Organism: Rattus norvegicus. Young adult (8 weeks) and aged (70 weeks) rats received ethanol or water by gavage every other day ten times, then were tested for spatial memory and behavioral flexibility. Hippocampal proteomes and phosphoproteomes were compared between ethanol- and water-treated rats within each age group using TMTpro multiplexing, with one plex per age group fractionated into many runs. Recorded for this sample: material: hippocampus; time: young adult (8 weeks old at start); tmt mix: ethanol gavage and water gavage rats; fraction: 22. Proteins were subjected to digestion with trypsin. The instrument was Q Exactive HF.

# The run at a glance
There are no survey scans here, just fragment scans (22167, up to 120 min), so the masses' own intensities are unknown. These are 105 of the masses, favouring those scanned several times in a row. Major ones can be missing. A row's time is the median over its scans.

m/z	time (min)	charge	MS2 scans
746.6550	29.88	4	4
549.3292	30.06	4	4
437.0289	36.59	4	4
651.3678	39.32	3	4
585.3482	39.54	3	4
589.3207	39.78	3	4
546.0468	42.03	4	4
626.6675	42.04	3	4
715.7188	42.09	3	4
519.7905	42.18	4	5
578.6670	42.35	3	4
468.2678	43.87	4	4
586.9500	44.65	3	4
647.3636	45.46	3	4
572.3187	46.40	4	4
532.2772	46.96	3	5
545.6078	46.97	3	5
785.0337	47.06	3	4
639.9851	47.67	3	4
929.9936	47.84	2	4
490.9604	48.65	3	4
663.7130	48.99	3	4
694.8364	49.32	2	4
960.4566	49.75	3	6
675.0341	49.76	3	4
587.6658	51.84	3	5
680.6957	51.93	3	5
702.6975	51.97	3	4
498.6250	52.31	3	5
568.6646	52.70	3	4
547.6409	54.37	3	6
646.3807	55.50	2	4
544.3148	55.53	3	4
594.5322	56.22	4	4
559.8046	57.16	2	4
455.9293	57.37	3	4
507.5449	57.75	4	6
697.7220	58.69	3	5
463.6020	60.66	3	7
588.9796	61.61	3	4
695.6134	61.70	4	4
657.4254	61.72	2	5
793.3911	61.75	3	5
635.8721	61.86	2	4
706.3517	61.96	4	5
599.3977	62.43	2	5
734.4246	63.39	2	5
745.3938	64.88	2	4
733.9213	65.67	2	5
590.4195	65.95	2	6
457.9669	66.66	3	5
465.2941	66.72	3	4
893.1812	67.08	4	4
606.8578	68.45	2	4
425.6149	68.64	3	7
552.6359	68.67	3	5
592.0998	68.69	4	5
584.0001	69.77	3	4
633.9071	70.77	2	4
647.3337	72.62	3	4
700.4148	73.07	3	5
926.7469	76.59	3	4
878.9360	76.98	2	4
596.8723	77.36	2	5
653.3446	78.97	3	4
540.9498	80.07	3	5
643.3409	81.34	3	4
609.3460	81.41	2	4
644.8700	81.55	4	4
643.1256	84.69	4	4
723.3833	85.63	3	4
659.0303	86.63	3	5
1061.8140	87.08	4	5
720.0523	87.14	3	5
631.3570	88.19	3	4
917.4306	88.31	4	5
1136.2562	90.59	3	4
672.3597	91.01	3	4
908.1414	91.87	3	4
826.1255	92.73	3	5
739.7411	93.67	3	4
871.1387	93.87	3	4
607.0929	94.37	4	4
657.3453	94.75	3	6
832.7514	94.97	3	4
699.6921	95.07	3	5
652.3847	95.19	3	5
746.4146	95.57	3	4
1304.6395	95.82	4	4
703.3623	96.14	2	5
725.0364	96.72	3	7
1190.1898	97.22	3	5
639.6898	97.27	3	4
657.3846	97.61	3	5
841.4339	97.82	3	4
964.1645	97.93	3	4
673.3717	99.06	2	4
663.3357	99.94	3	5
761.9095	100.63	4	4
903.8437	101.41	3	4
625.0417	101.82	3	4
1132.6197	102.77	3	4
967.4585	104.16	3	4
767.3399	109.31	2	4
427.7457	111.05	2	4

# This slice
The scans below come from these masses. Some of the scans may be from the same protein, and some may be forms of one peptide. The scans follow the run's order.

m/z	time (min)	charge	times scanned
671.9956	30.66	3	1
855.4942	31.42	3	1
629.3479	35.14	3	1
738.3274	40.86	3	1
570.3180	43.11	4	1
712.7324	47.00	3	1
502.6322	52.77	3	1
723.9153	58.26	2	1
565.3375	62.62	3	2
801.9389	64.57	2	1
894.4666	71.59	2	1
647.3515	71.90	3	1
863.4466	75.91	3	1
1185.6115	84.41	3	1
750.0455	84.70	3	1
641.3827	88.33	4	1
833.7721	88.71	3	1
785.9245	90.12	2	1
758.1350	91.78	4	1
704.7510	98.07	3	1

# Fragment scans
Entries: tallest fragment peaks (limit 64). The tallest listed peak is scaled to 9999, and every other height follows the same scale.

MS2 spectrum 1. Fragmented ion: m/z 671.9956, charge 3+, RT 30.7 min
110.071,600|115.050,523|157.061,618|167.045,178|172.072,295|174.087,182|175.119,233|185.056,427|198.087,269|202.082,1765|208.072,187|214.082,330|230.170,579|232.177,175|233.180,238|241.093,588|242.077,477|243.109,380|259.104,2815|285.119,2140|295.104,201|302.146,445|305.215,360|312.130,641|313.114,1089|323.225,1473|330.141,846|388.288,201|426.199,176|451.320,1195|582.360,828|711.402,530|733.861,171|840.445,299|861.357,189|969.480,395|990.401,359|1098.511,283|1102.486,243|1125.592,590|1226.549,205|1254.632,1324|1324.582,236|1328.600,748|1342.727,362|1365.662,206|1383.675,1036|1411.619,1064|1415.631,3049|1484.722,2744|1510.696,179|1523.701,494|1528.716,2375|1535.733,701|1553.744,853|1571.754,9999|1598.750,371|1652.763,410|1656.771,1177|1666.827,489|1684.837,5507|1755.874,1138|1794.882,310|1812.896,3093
Annotated peaks:
451.32 y1
582.36 y2
711.40 y3
840.45 y4
969.48 y5
1125.59 y6
1254.63 y7
1383.68 y8
1484.72 y9
1571.75 y10
1684.84 y11
1755.87 y12
1812.90 y13
202.08 b2
259.10 b3
330.14 b4
1365.66 y8-H2O
733.86 y9-H2O²⁺
1553.74 y10-H2O
1666.83 y11-H2O
1794.88 y13-H2O
185.06 b2-NH3
241.09 b3-H2O
242.08 b3-NH3
312.13 b4-H2O
313.11 b4-NH3
426.20 b5-NH3
174.09 a2
302.15 a4
172.07 int(NG)
243.11 int(NGA)
305.22 whole tag
Plausible peptides:
* SNGALSTEEREEEMK[TMTpro] | 99%
Source protein: ELKS/Rab6-interacting/CAST family member 1 (Erc1, Q811U3)

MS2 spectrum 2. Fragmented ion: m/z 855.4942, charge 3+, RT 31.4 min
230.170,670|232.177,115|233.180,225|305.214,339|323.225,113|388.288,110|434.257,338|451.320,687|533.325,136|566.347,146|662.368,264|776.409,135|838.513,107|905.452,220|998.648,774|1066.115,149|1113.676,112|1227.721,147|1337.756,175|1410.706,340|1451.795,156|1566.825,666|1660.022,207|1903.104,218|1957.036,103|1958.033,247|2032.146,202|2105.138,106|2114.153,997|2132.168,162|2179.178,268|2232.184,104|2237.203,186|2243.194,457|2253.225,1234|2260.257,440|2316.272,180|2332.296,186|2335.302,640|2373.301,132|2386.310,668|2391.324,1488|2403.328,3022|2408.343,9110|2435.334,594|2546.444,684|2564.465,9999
Annotated peaks:
451.32 y1
566.35 y2
998.65 y3
1113.68 y4
1227.72 y5
1660.02 y6
1903.10 y8
2032.15 y9
1066.12 y10²⁺
434.26 b1
533.33 b2
662.37 b3
776.41 b4
905.45 b5
1337.76 b6
1451.80 b7
1566.83 b8
2114.15 b10
2564.47 prec
305.21 whole tag
Plausible peptides:
* [TMTpro]-EVENEK[TMTpro]NDK[TMTpro]DK[TMTpro] | 99%
Source protein: ELKS/Rab6-interacting/CAST family member 1 (Erc1, Q811U3) (or a close relative)

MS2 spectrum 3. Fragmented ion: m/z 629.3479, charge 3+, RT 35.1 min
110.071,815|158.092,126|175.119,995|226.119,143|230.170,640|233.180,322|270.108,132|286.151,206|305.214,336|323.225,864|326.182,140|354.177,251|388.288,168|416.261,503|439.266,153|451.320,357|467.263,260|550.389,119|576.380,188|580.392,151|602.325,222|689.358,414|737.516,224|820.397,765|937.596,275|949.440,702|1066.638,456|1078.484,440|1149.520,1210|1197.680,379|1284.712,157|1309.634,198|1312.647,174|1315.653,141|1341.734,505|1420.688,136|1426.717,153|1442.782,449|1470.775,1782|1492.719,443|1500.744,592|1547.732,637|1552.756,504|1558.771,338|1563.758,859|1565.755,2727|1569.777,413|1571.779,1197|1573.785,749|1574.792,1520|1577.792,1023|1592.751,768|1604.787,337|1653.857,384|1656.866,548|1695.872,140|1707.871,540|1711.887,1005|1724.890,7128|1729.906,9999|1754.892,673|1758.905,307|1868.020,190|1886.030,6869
Annotated peaks:
175.12 y1
416.26 y3
602.33 y5
689.36 y6
820.40 y7
949.44 y8
1078.48 y9
1149.52 y10
737.52 b1
937.60 b3
1066.64 b4
1197.68 b5
1284.71 b6
1341.73 b7
1470.78 b8
158.09 y1-NH3
286.15 y2-NH3
1442.78 a8
1886.03 prec
305.21 whole tag
Plausible peptides:
* [TMTpro]-K[TMTpro]AEEMSGEIQR | 99%
Source protein: GB1/RHD3-type G domain-containing protein (ENSRNOG00000066766, A0A8I5YC51)

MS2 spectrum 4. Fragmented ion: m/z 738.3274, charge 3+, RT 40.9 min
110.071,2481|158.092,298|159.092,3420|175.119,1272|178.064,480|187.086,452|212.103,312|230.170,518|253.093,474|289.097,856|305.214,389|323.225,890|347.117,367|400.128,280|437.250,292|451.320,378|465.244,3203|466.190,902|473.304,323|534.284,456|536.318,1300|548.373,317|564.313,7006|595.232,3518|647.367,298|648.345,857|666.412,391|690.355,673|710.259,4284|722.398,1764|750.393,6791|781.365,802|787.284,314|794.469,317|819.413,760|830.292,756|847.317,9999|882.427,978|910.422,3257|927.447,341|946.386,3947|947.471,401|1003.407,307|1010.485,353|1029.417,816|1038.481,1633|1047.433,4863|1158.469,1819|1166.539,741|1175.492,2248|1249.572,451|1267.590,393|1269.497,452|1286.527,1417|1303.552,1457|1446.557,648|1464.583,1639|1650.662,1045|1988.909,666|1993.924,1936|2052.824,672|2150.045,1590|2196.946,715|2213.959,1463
Annotated peaks:
175.12 y1
466.19 y3
595.23 y4
710.26 y5
847.32 y6
946.39 y7
1047.43 y8
1175.49 y9
1303.55 y10
465.24 b1
564.31 b2
750.39 b3
910.42 b4
1038.48 b5
1166.54 b6
1267.59 b7
158.09 y1-NH3
347.12 y5-NH3²⁺
830.29 y6-NH3
1029.42 y8-H2O
1158.47 y9-NH3
1286.53 y10-NH3
1446.56 y11-NH3
1249.57 b7-H2O
437.25 a1
536.32 a2
722.40 a3
882.43 a4
1010.49 a5
253.09 int(HD)
289.10 int(C[Carbamidomethyl]Q)
110.07 imm. H
159.09 imm. W
305.21 whole tag
Plausible peptides:
* [TMTpro]-C[Carbamidomethyl]VWC[Carbamidomethyl]QQTVHDEC[Carbamidomethyl]MR | 99%
Source protein: Diacylglycerol kinase (Dgke, A0A096UWG9)

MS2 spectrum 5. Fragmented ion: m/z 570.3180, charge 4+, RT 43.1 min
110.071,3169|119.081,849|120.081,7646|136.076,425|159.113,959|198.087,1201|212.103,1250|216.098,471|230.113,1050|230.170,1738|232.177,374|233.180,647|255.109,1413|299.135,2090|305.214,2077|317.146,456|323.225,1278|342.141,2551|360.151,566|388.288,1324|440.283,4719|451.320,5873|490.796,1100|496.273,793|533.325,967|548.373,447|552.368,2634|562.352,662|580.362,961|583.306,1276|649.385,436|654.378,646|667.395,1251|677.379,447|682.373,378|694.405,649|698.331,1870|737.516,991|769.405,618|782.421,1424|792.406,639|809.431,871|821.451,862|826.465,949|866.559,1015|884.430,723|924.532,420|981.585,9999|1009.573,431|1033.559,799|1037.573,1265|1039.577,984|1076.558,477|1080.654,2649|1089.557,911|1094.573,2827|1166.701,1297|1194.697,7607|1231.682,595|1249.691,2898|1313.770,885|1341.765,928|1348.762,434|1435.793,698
Annotated peaks:
451.32 y1
580.36 y2
694.41 y3
809.43 y4
737.52 b1
866.56 b2
981.59 b3
1080.65 b4
1194.70 b5
1341.77 b6
562.35 y2-H2O
677.38 y3-NH3
792.41 y4-NH3
1166.70 a5
1313.77 a6
120.08 imm. F
305.21 whole tag
Plausible peptides:
* [TMTpro]-K[TMTpro]EDVNFQDNEK[TMTpro] | 99%
Source protein: Ankyrin repeat domain 28 (Ankrd28, A0A8I6APS9)

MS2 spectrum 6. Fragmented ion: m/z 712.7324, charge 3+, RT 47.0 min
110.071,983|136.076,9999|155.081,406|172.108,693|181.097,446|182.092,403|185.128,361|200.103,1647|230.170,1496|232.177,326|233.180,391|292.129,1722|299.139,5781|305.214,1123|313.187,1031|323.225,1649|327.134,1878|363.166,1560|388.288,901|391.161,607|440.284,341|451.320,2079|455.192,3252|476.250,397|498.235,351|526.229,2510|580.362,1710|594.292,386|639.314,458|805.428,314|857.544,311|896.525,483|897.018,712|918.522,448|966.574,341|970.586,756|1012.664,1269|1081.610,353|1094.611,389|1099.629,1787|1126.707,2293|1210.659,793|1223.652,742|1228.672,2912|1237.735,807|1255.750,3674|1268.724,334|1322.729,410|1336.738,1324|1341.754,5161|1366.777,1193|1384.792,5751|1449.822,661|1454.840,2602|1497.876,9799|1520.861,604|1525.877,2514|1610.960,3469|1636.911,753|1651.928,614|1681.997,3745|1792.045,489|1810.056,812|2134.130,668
Annotated peaks:
451.32 y1
580.36 y2
1012.66 y3
1126.71 y4
1255.75 y5
1384.79 y6
1497.88 y7
1610.96 y8
1682.00 y9
1810.06 y10
327.13 b2
455.19 b3
526.23 b4
639.31 b5
1237.74 y5-H2O
1366.78 y6-H2O
1792.05 y10-H2O
896.53 y10-H2O²⁺
897.02 y10-NH3²⁺
299.14 a2
498.24 a4
172.11 int(QA-CO)
185.13 int(AI)
200.10 int(QA)
292.13 int(YQ)
313.19 int(QAI)
363.17 int(YQA)
476.25 int(YQAI)
136.08 imm. Y
305.21 whole tag
Plausible peptides:
* YYQAILEENK[TMTpro]EK[TMTpro] | 99%
Source protein: Tubulin tyrosine ligase like 12 (Ttll12, D4A1Q9)

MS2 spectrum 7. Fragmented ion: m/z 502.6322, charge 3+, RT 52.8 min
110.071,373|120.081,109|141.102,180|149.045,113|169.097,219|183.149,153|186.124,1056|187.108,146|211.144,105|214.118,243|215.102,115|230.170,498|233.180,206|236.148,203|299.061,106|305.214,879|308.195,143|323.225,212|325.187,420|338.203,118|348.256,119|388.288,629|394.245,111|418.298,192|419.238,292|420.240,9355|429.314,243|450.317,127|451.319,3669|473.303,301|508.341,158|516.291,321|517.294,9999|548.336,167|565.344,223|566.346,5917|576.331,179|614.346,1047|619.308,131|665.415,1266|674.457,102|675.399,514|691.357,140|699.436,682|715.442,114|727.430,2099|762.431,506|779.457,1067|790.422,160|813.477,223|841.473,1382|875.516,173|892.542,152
Annotated peaks:
451.32 y1
566.35 y2
665.42 y3
779.46 y4
892.54 y5
420.24 b1
517.29 b2
614.35 b3
727.43 b4
841.47 b5
548.34 y2-H2O
762.43 y4-NH3
875.52 y5-NH3
699.44 a4
813.48 a5
183.15 int(PL-CO)
186.12 int(NV-CO)
187.11 int(VD-CO)
211.14 int(PL)
214.12 int(NV)
215.10 int(VD)
308.20 int(PPL)
325.19 int(PLN)
305.21 whole tag
Plausible peptides:
* [TMTpro]-DPPLNVDK[TMTpro] | 99%
Source protein: Ras-related protein M-Ras (Mras, P97538)

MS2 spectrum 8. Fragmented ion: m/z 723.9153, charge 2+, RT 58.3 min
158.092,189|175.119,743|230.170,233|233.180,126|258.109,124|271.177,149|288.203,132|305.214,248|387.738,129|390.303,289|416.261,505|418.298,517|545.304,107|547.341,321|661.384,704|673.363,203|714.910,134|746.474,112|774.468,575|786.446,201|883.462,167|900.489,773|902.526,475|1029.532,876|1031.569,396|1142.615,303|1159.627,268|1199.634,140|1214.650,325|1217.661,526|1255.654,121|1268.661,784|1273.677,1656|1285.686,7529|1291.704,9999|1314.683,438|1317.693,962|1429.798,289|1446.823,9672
Annotated peaks:
175.12 y1
288.20 y2
416.26 y3
545.30 y4
673.36 y5
786.45 y6
900.49 y7
1029.53 y8
418.30 b1
547.34 b2
661.38 b3
774.47 b4
902.53 b5
1031.57 b6
1159.63 b7
158.09 y1-NH3
271.18 y2-NH3
883.46 y7-NH3
390.30 a1
746.47 a4
714.91 prec-H2O²⁺
1446.82 prec
305.21 whole tag
Plausible peptides:
* [TMTpro]-IENLQEQLR | 99%
Source protein: ELKS/Rab6-interacting/CAST family member 1 (Erc1, Q811U3) (or a close relative)

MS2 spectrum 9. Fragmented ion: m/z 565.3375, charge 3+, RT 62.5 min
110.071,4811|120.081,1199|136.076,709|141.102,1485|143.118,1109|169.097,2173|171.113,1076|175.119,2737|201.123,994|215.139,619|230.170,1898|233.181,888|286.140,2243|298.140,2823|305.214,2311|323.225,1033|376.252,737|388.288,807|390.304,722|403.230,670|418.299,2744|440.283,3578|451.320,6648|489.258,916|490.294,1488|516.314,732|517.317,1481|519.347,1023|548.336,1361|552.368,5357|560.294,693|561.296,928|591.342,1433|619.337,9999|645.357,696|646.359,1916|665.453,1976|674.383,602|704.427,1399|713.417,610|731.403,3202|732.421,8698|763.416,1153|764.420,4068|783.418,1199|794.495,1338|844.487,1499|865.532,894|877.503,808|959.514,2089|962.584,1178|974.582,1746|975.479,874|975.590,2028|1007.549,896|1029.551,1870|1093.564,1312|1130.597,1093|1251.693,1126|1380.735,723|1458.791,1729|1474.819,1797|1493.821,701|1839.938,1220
Annotated peaks:
451.32 y1
552.37 y2
665.45 y3
794.50 y4
865.53 y5
962.58 y6
376.25 b1
490.29 b2
619.34 b3
732.42 b4
1029.55 b7
591.34 a3
704.43 a4
298.14 int(PAE)
305.21 whole tag
Plausible peptides:
* [TMTpro]-ANELPAELTK[TMTpro] | 99%
Source protein: Ankyrin repeat domain 29 (Ankrd29, A0A8I6A693)

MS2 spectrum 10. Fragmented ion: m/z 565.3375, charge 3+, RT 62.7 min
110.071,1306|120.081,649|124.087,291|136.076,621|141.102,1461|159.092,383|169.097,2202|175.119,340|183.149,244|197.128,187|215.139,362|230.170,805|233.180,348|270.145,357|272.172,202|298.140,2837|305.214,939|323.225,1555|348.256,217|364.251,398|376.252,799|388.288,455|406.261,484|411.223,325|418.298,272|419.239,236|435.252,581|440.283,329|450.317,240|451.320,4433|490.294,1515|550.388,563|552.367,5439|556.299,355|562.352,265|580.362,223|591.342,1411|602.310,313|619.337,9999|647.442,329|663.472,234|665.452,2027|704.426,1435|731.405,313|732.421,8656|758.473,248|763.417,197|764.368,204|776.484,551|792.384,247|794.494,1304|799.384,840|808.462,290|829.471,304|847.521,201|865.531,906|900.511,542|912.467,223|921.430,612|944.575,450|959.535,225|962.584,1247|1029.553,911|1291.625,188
Same precursor as scan 9 and at about the same time. Shared peaks include that scan's b4, b7, y1, y2, y3, y4, y5 and y6.
Annotated peaks:
451.32 y1
552.37 y2
665.45 y3
794.49 y4
865.53 y5
962.58 y6
376.25 b1
490.29 b2
619.34 b3
732.42 b4
829.47 b5
900.51 b6
1029.55 b7
647.44 y3-H2O
776.48 y4-H2O
847.52 y5-H2O
944.58 y6-H2O
602.31 b3-NH3
348.26 a1
591.34 a3
704.43 a4
141.10 int(PA-CO)
169.10 int(PA)
197.13 int(LT-H2O)
215.14 int(LT)
298.14 int(PAE)
411.22 int(ELPA)
305.21 whole tag
Plausible peptides:
* [TMTpro]-ANELPAELTK[TMTpro] | 99%
Source protein: Ankyrin repeat domain 29 (Ankrd29, A0A8I6A693)

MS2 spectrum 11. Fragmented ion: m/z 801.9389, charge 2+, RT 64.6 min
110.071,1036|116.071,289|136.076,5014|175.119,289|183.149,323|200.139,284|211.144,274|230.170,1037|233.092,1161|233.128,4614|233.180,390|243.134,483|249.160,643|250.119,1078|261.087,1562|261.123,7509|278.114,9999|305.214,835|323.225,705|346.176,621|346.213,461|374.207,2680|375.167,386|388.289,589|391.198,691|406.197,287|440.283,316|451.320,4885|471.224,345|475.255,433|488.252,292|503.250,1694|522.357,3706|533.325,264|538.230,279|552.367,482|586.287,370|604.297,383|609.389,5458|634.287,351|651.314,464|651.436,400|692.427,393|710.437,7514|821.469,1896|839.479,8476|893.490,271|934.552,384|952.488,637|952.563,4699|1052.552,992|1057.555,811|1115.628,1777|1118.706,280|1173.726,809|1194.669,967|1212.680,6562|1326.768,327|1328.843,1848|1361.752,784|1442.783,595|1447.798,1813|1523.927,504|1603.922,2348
Annotated peaks:
451.32 y1
522.36 y2
609.39 y3
710.44 y4
839.48 y5
952.56 y6
1115.63 y7
1212.68 y8
278.11 b2
391.20 b3
488.25 b4
651.31 b5
692.43 y4-H2O
821.47 y5-H2O
934.55 y6-H2O
1194.67 y8-H2O
261.09 b2-NH3
471.22 b4-NH3
634.29 b5-NH3
250.12 a2
183.15 int(IP-CO)
211.14 int(IP)
233.13 int(PY-CO)
243.13 int(IE)
261.12 int(PY)
374.21 int(IPY)
406.20 int(YIE)
503.25 int(PYIE)
604.30 int(PYIET)
136.08 imm. Y
305.21 whole tag
Plausible peptides:
* YNIPYIETSAK[TMTpro] | 99%
Source protein: Ras-related protein M-Ras (Mras, P97538)

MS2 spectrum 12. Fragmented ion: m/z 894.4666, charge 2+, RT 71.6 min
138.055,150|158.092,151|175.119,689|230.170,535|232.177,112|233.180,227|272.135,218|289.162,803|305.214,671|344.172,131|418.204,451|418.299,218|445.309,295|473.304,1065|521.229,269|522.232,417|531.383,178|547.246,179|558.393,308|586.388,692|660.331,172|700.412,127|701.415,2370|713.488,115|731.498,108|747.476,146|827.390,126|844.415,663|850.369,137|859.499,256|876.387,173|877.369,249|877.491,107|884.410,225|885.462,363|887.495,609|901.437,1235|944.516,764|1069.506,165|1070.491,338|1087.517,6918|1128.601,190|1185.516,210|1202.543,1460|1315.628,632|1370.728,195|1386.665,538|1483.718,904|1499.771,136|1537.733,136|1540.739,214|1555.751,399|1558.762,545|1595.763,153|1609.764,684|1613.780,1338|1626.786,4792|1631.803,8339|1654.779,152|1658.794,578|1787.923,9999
Annotated peaks:
175.12 y1
289.16 y2
418.20 y3
547.25 y4
660.33 y5
844.42 y7
901.44 y8
1087.52 y9
1202.54 y10
1315.63 y11
1386.67 y12
473.30 b2
586.39 b3
701.42 b4
887.50 b5
944.52 b6
1128.60 b8
1370.73 b10
1499.77 b11
158.09 y1-NH3
272.14 y2-NH3
827.39 y7-NH3
884.41 y8-NH3
1069.51 y9-H2O
1070.49 y9-NH3
1185.52 y10-NH3
445.31 a2
558.39 a3
859.50 a5
885.46 prec-H2O²⁺
1787.92 prec
305.21 whole tag
Plausible peptides:
* [TMTpro]-PAIDWGPSLEENR | 99%
Source protein: Sodium-dependent proline transporter (Slc6a7, P28573)

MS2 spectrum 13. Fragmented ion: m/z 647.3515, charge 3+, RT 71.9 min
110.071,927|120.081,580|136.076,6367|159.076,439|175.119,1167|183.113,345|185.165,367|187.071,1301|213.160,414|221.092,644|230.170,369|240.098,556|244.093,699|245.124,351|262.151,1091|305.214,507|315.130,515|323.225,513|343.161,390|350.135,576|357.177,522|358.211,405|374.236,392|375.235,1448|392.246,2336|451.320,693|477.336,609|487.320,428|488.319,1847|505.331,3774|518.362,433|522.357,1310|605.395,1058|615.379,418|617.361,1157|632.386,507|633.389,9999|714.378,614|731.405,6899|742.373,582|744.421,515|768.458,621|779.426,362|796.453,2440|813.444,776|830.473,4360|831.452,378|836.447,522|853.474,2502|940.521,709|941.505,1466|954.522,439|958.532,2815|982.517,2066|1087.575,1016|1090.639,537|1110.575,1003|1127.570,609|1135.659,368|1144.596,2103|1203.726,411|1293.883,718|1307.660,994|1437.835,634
Annotated peaks:
175.12 y1
262.15 y2
375.24 y3
488.32 y4
617.36 y5
731.41 y6
830.47 y7
958.53 y8
1087.58 y9
1144.60 y10
1307.66 y11
392.25 b1
505.33 b2
633.39 b3
796.45 b4
853.47 b5
982.52 b6
1110.58 b7
245.12 y2-NH3
358.21 y3-NH3
714.38 y6-NH3
813.44 y7-NH3
940.52 y8-H2O
941.51 y8-NH3
1127.57 y10-NH3
487.32 b2-H2O
615.38 b3-H2O
779.43 b4-NH3
836.45 b5-NH3
477.34 a2
605.40 a3
768.46 a4
954.52 a6
159.08 int(GE-CO)
187.07 int(GE)
221.09 int(YG)
244.09 int(NE)
315.13 int(GEQ)
343.16 int(VNE)
350.14 int(YGE)
357.18 int(EQV)
136.08 imm. Y
305.21 whole tag
Plausible peptides:
* [TMTpro]-SLQYGEQVNEILSR | 99%
Source protein: DnaJ heat shock protein family (Hsp40) member C13 (Dnajc13, A0A8I6AFJ7)

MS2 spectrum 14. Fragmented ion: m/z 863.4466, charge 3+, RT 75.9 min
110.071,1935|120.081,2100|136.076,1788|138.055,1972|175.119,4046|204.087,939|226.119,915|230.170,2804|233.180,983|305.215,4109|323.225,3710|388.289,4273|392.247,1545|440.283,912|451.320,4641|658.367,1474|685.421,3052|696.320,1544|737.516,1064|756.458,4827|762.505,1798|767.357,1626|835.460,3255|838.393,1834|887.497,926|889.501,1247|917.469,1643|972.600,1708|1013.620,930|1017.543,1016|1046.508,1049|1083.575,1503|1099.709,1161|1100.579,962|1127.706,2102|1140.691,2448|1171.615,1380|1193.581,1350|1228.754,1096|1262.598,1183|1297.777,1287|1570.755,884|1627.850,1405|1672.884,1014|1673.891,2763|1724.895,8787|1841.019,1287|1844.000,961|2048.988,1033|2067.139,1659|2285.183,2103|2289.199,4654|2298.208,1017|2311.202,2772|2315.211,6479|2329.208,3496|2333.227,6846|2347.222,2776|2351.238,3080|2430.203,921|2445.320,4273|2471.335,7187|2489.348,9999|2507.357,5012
Annotated peaks:
175.12 y1
917.47 y8
1046.51 y9
1193.58 y10
737.52 b1
1127.71 b5
1228.75 b6
1262.60 y11-H3PO4
1297.78 b7-H3PO4
1099.71 a5
120.08 imm. F
136.08 imm. Y
305.22 whole tag
Plausible peptides:
* [TMTpro]-K[TMTpro]YGGITS[Phospho]FENTAIEVDR | 90%
Source protein: Sodium-dependent proline transporter (Slc6a7, P28573)

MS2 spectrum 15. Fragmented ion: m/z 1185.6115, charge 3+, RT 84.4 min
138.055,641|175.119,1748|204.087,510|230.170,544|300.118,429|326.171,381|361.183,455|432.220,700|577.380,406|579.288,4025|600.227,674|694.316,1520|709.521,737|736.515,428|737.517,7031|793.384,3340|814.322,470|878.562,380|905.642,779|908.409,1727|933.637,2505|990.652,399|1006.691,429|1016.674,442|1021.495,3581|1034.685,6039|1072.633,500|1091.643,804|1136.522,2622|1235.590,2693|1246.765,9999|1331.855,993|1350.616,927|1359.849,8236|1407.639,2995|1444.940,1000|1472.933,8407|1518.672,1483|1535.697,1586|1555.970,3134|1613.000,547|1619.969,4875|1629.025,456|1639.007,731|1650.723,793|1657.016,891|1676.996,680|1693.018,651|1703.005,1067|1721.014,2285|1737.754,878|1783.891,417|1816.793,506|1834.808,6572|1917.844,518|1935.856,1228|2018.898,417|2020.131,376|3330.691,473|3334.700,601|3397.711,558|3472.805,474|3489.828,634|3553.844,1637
Annotated peaks:
175.12 y1
361.18 y3
432.22 y4
579.29 y5
694.32 y6
793.38 y7
908.41 y8
1021.50 y9
1136.52 y10
1235.59 y11
1350.62 y12
1407.64 y13
1535.70 y14
1650.72 y15
1737.75 y16
1834.81 y17
1935.86 y18
737.52 b1
933.64 b3
1034.69 b4
1246.77 b6
1359.85 b7
1472.93 b8
1619.97 b9
1721.01 b10
2020.13 b13
1518.67 y14-NH3
1816.79 y17-H2O
1917.84 y18-H2O
2018.90 y19-CH4SO
1016.67 b4-H2O
1555.97 b9-CH4SO
1657.02 b10-CH4SO
1703.01 b10-H2O
709.52 a1
905.64 a3
1006.69 a4
1331.86 a7
1444.94 a8
1693.02 a10
300.12 int(PSD)
326.17 int(PDL)
600.23 int(PSDQGD)
Plausible peptides:
* [TMTpro]-K[TMTpro]PVTPDLLM[Oxidation]TPSDQGDVDLDVDFAADR | 99%
Source protein: Sodium-dependent proline transporter (Slc6a7, P28573)

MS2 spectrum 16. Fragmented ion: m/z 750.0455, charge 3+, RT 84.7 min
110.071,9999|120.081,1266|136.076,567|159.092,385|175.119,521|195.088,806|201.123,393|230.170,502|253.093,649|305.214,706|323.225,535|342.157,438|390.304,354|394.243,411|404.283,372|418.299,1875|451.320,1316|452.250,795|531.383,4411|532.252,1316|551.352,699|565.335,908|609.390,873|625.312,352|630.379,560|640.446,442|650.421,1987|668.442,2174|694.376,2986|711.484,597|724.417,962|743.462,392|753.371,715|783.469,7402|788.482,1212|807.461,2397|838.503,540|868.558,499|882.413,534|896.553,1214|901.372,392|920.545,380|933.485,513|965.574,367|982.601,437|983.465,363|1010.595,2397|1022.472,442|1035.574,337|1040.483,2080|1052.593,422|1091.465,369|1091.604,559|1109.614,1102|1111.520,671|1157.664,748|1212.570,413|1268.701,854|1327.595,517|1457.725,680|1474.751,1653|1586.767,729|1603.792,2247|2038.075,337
Annotated peaks:
532.25 y5
1091.47 y10
418.30 b1
531.38 b2
668.44 b3
783.47 b4
896.55 b5
1010.60 b6
1157.66 b7
1474.75 b10
1603.79 b11
1457.73 b10-NH3
1586.77 b11-NH3
390.30 a1
640.45 a3
868.56 a5
982.60 a6
195.09 int(HG)
253.09 int(HD)
342.16 int(HGF)
110.07 imm. H
120.08 imm. F
305.21 whole tag
Plausible peptides:
* [TMTpro]-LLHDLNFSDDEIHGFTA | 99%
Source protein: Cytochrome b5 reductase 4 (Cyb5r4, Q68EJ0)

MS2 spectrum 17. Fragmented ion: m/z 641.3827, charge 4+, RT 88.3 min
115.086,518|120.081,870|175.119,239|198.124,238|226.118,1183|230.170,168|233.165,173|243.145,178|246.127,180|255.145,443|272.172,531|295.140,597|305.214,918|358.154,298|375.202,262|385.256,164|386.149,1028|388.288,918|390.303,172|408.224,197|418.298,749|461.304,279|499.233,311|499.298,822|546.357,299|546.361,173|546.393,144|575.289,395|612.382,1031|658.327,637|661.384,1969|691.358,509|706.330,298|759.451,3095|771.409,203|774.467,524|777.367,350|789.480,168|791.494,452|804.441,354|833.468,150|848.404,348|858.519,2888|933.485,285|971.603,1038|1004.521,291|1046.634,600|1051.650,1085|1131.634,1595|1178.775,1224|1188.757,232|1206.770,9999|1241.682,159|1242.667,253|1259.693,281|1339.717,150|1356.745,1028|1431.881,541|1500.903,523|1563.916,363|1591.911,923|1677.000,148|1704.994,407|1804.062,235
Annotated peaks:
175.12 y1
272.17 y2
385.26 y3
499.30 y4
612.38 y5
759.45 y6
858.52 y7
971.60 y8
1131.63 y9
1259.69 y10
1356.75 y11
418.30 b1
546.36 b2
661.38 b3
774.47 b4
1206.77 b5
1431.88 b7
1591.91 b8
1704.99 b9
1804.06 b10
255.15 y2-NH3
1242.67 y10-NH3
1339.72 y11-NH3
1188.76 b5-H2O
390.30 a1
1178.78 a5
1563.92 a8
1677.00 a9
198.12 int(PQ-CO)
226.12 int(PQ)
375.20 int(FLN)
386.15 int(PQC[Carbamidomethyl])
499.23 int(PQC[Carbamidomethyl]I)
546.39 int(LK[TMTpro])
789.48 int(QDLK[TMTpro])
120.08 imm. F
305.21 whole tag
Plausible peptides:
* [TMTpro]-IQDLK[TMTpro]PQC[Carbamidomethyl]IVFLNIPR | 99%
Source protein: Diacylglycerol kinase zeta (Dgkz, O08560)
Probable co-eluting peptide: [TMTpro]-AADELEAFLGGGAPGSR (3+), giving y8 658.33, b4 691.36, y9 771.41, b5 804.44, b6 933.49, b7 1004.52

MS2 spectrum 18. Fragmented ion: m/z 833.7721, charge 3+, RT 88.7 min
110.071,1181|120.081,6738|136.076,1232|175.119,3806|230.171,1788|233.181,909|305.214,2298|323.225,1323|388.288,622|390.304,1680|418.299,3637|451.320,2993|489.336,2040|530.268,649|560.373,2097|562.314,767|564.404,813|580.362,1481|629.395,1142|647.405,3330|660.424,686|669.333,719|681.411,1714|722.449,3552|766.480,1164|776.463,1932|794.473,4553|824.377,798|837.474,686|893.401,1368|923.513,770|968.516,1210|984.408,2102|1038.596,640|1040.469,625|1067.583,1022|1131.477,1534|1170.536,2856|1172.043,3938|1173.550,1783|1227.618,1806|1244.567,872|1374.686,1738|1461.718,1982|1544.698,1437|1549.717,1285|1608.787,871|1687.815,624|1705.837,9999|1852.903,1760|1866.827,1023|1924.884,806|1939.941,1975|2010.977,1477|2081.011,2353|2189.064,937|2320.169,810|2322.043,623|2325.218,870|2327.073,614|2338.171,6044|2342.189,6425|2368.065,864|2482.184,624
Annotated peaks:
175.12 y1
722.45 y3
837.47 y4
968.52 y5
1067.58 y6
1227.62 y7
1374.69 y8
1461.72 y9
1608.79 y10
1705.84 y11
1852.90 y12
1939.94 y13
2010.98 y14
418.30 b1
489.34 b2
560.37 b3
647.41 b4
794.47 b5
1038.60 b7
1687.82 y11-H2O
629.40 b4-H2O
776.46 b5-H2O
390.30 a1
766.48 a5
120.08 imm. F
305.21 whole tag
Plausible peptides:
* [TMTpro]-IAASFPFSFC[Carbamidomethyl]VMDK[TMTpro]DR | 99%
Source protein: RAS guanyl-releasing protein 1 (Rasgrp1, Q9R1K8)

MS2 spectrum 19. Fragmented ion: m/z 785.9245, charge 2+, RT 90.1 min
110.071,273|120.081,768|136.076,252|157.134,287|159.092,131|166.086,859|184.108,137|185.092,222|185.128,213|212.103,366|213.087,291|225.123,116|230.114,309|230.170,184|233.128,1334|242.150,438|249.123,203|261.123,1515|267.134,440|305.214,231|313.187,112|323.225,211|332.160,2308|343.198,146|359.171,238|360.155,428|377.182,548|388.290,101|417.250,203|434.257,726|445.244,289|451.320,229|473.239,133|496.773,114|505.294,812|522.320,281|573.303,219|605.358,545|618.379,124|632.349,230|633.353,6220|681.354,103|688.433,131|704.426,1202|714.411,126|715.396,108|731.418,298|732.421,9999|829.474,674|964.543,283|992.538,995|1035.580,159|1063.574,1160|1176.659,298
Annotated peaks:
166.09 y1
267.13 y2
434.26 b1
505.29 b2
633.35 b3
732.42 b4
829.47 b5
992.54 b6
1063.57 b7
1176.66 b8
249.12 y2-H2O
377.18 y3-H2O
714.41 b4-H2O
715.40 b4-NH3
605.36 a3
704.43 a4
964.54 a6
1035.58 a7
157.13 int(AL-CO)
185.13 int(AL)
212.10 int(QT-H2O)
230.11 int(QT)
233.13 int(PY-CO)
242.15 int(LQ)
261.12 int(PY)
313.19 int(ALQ)
332.16 int(PYA)
343.20 int(LQT)
445.24 int(PYAL)
573.30 int(PYALQ)
120.08 imm. F
136.08 imm. Y
305.21 whole tag
Plausible peptides:
* [TMTpro]-EAQVPYALQTF | 99%
Source protein: Asparagine synthetase [glutamine-hydrolyzing] (Asns, P49088)

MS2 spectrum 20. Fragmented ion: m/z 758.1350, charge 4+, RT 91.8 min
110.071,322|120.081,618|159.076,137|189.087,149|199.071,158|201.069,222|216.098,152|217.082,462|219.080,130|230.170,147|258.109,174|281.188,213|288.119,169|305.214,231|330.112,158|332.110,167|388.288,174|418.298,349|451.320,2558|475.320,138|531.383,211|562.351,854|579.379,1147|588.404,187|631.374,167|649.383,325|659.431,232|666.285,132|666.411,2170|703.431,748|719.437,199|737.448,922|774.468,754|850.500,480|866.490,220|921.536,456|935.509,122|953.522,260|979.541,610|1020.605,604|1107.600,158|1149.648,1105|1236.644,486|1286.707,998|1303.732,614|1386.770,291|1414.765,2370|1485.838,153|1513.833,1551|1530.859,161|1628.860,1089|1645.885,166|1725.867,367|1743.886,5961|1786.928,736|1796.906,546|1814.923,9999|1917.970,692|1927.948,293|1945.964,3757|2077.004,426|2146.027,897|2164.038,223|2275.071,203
Annotated peaks:
451.32 y1
579.38 y2
666.41 y3
737.45 y4
866.49 y5
953.52 y6
418.30 b1
531.38 b2
774.47 b4
921.54 b5
1020.61 b6
1149.65 b7
1286.71 b8
1414.77 b9
1513.83 b10
1628.86 b11
1743.89 b12
1814.92 b13
1945.96 b14
2077.00 b15
2164.04 b16
562.35 y2-NH3
649.38 y3-NH3
719.44 y4-H2O
935.51 y6-H2O
1725.87 b12-H2O
1796.91 b13-H2O
1927.95 b14-H2O
2146.03 b16-H2O
2275.07 b17-H2O
1386.77 a9
1485.84 a10
1786.93 a13
1917.97 a14
159.08 int(AS)
189.09 int(SE-CO)
199.07 int(SE-H2O)
201.07 int(MS-H2O)
216.10 int(SQ)
217.08 int(SE)
219.08 int(MS)
288.12 int(SEA)
110.07 imm. H
120.08 imm. F
305.21 whole tag
Plausible peptides:
* [TMTpro]-ILQDFVEHQVDDAMMSEASQK[TMTpro] | 99%
Source protein: Asparagine synthetase [glutamine-hydrolyzing] (Asns, P49088)

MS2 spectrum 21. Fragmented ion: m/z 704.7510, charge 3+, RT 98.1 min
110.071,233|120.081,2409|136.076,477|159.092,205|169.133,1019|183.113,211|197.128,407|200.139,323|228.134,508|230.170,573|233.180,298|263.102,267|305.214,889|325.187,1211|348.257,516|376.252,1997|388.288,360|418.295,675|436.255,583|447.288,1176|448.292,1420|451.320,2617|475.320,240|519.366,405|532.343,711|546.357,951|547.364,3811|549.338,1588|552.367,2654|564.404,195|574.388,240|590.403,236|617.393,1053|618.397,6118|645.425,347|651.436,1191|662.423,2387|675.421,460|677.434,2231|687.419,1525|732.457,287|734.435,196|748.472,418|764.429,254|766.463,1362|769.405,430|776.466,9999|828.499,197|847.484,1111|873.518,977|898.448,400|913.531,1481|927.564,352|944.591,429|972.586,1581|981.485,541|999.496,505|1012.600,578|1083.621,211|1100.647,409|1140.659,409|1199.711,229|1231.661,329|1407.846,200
Annotated peaks:
451.32 y1
552.37 y2
651.44 y3
766.46 y4
913.53 y5
1012.60 y6
1140.66 y7
436.26 b1
549.34 b2
662.42 b3
776.47 b4
873.52 b5
972.59 b6
1100.65 b7
1199.71 b8
1083.62 b7-NH3
748.47 a4
944.59 a6
169.13 int(PV-CO)
197.13 int(PV)
200.14 int(LN-CO)
228.13 int(LN)
263.10 int(FD)
325.19 int(LNP)
120.08 imm. F
305.21 whole tag
Plausible peptides:
* [TMTpro]-MLLNPVQVFDVTK[TMTpro] | 99%
Source protein: Diacylglycerol kinase (Dgke, A0A096UWG9)

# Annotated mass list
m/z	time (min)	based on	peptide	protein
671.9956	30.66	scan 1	SNGALSTEEREEEMK[TMTpro]	Erc1
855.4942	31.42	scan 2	[TMTpro]-EVENEK[TMTpro]NDK[TMTpro]DK[TMTpro]	Erc1 (or a close relative)
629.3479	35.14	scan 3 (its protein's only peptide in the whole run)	[TMTpro]-K[TMTpro]AEEMSGEIQR	GB1/RHD3-type G domain-containing protein (A0A8I5YC51) (rests on one peptide)
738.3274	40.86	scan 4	[TMTpro]-C[Carbamidomethyl]VWC[Carbamidomethyl]QQTVHDEC[Carbamidomethyl]MR	Dgke
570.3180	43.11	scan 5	[TMTpro]-K[TMTpro]EDVNFQDNEK[TMTpro]	Ankrd28
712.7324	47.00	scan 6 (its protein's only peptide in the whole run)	YYQAILEENK[TMTpro]EK[TMTpro]	Ttll12 (rests on one peptide)
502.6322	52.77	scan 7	[TMTpro]-DPPLNVDK[TMTpro]	Mras
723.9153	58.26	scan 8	[TMTpro]-IENLQEQLR	Erc1 (or a close relative)
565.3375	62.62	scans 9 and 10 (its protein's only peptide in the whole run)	[TMTpro]-ANELPAELTK[TMTpro]	Ankrd29 (rests on one peptide)
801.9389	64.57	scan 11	YNIPYIETSAK[TMTpro]	Mras
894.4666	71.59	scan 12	[TMTpro]-PAIDWGPSLEENR	Slc6a7
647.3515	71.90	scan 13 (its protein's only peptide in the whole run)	[TMTpro]-SLQYGEQVNEILSR	Dnajc13 (rests on one peptide)
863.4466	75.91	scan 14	[TMTpro]-K[TMTpro]YGGITS[Phospho]FENTAIEVDR	Slc6a7
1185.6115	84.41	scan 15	[TMTpro]-K[TMTpro]PVTPDLLM[Oxidation]TPSDQGDVDLDVDFAADR	Slc6a7
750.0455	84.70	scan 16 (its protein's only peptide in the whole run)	[TMTpro]-LLHDLNFSDDEIHGFTA	Cyb5r4 (rests on one peptide)
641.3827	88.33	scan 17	[TMTpro]-IQDLK[TMTpro]PQC[Carbamidomethyl]IVFLNIPR	Dgkz
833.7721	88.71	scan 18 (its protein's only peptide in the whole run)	[TMTpro]-IAASFPFSFC[Carbamidomethyl]VMDK[TMTpro]DR	Rasgrp1 (rests on one peptide)
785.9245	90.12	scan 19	[TMTpro]-EAQVPYALQTF	Asns
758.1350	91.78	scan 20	[TMTpro]-ILQDFVEHQVDDAMMSEASQK[TMTpro]	Asns
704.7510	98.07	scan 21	[TMTpro]-MLLNPVQVFDVTK[TMTpro]	Dgke

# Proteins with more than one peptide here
- Scans 1, 2 and 8: 3 peptides of ELKS/Rab6-interacting/CAST family member 1 (Erc1, Q811U3). These scans cover residues 410-424, 552-560 and 739-749 of its 948 residues. 2 of the peptides could also come from a close relative.
- Scans 4 and 21: 2 peptides of Diacylglycerol kinase (Dgke, A0A096UWG9). These scans cover residues 154-167 and 240-252 of its 567 residues.
- Scans 7 and 11: 2 peptides of Ras-related protein M-Ras (Mras, P97538). These scans cover residues 148-166 of its 208 residues.
- Scans 12, 14 and 15: 3 peptides of Sodium-dependent proline transporter (Slc6a7, P28573). These scans cover residues 11-37, 575-587 and 610-626 of its 637 residues.
- Scans 19 and 20: 2 peptides of Asparagine synthetase [glutamine-hydrolyzing] (Asns, P49088). These scans cover residues 276-286 and 484-504 of its 561 residues.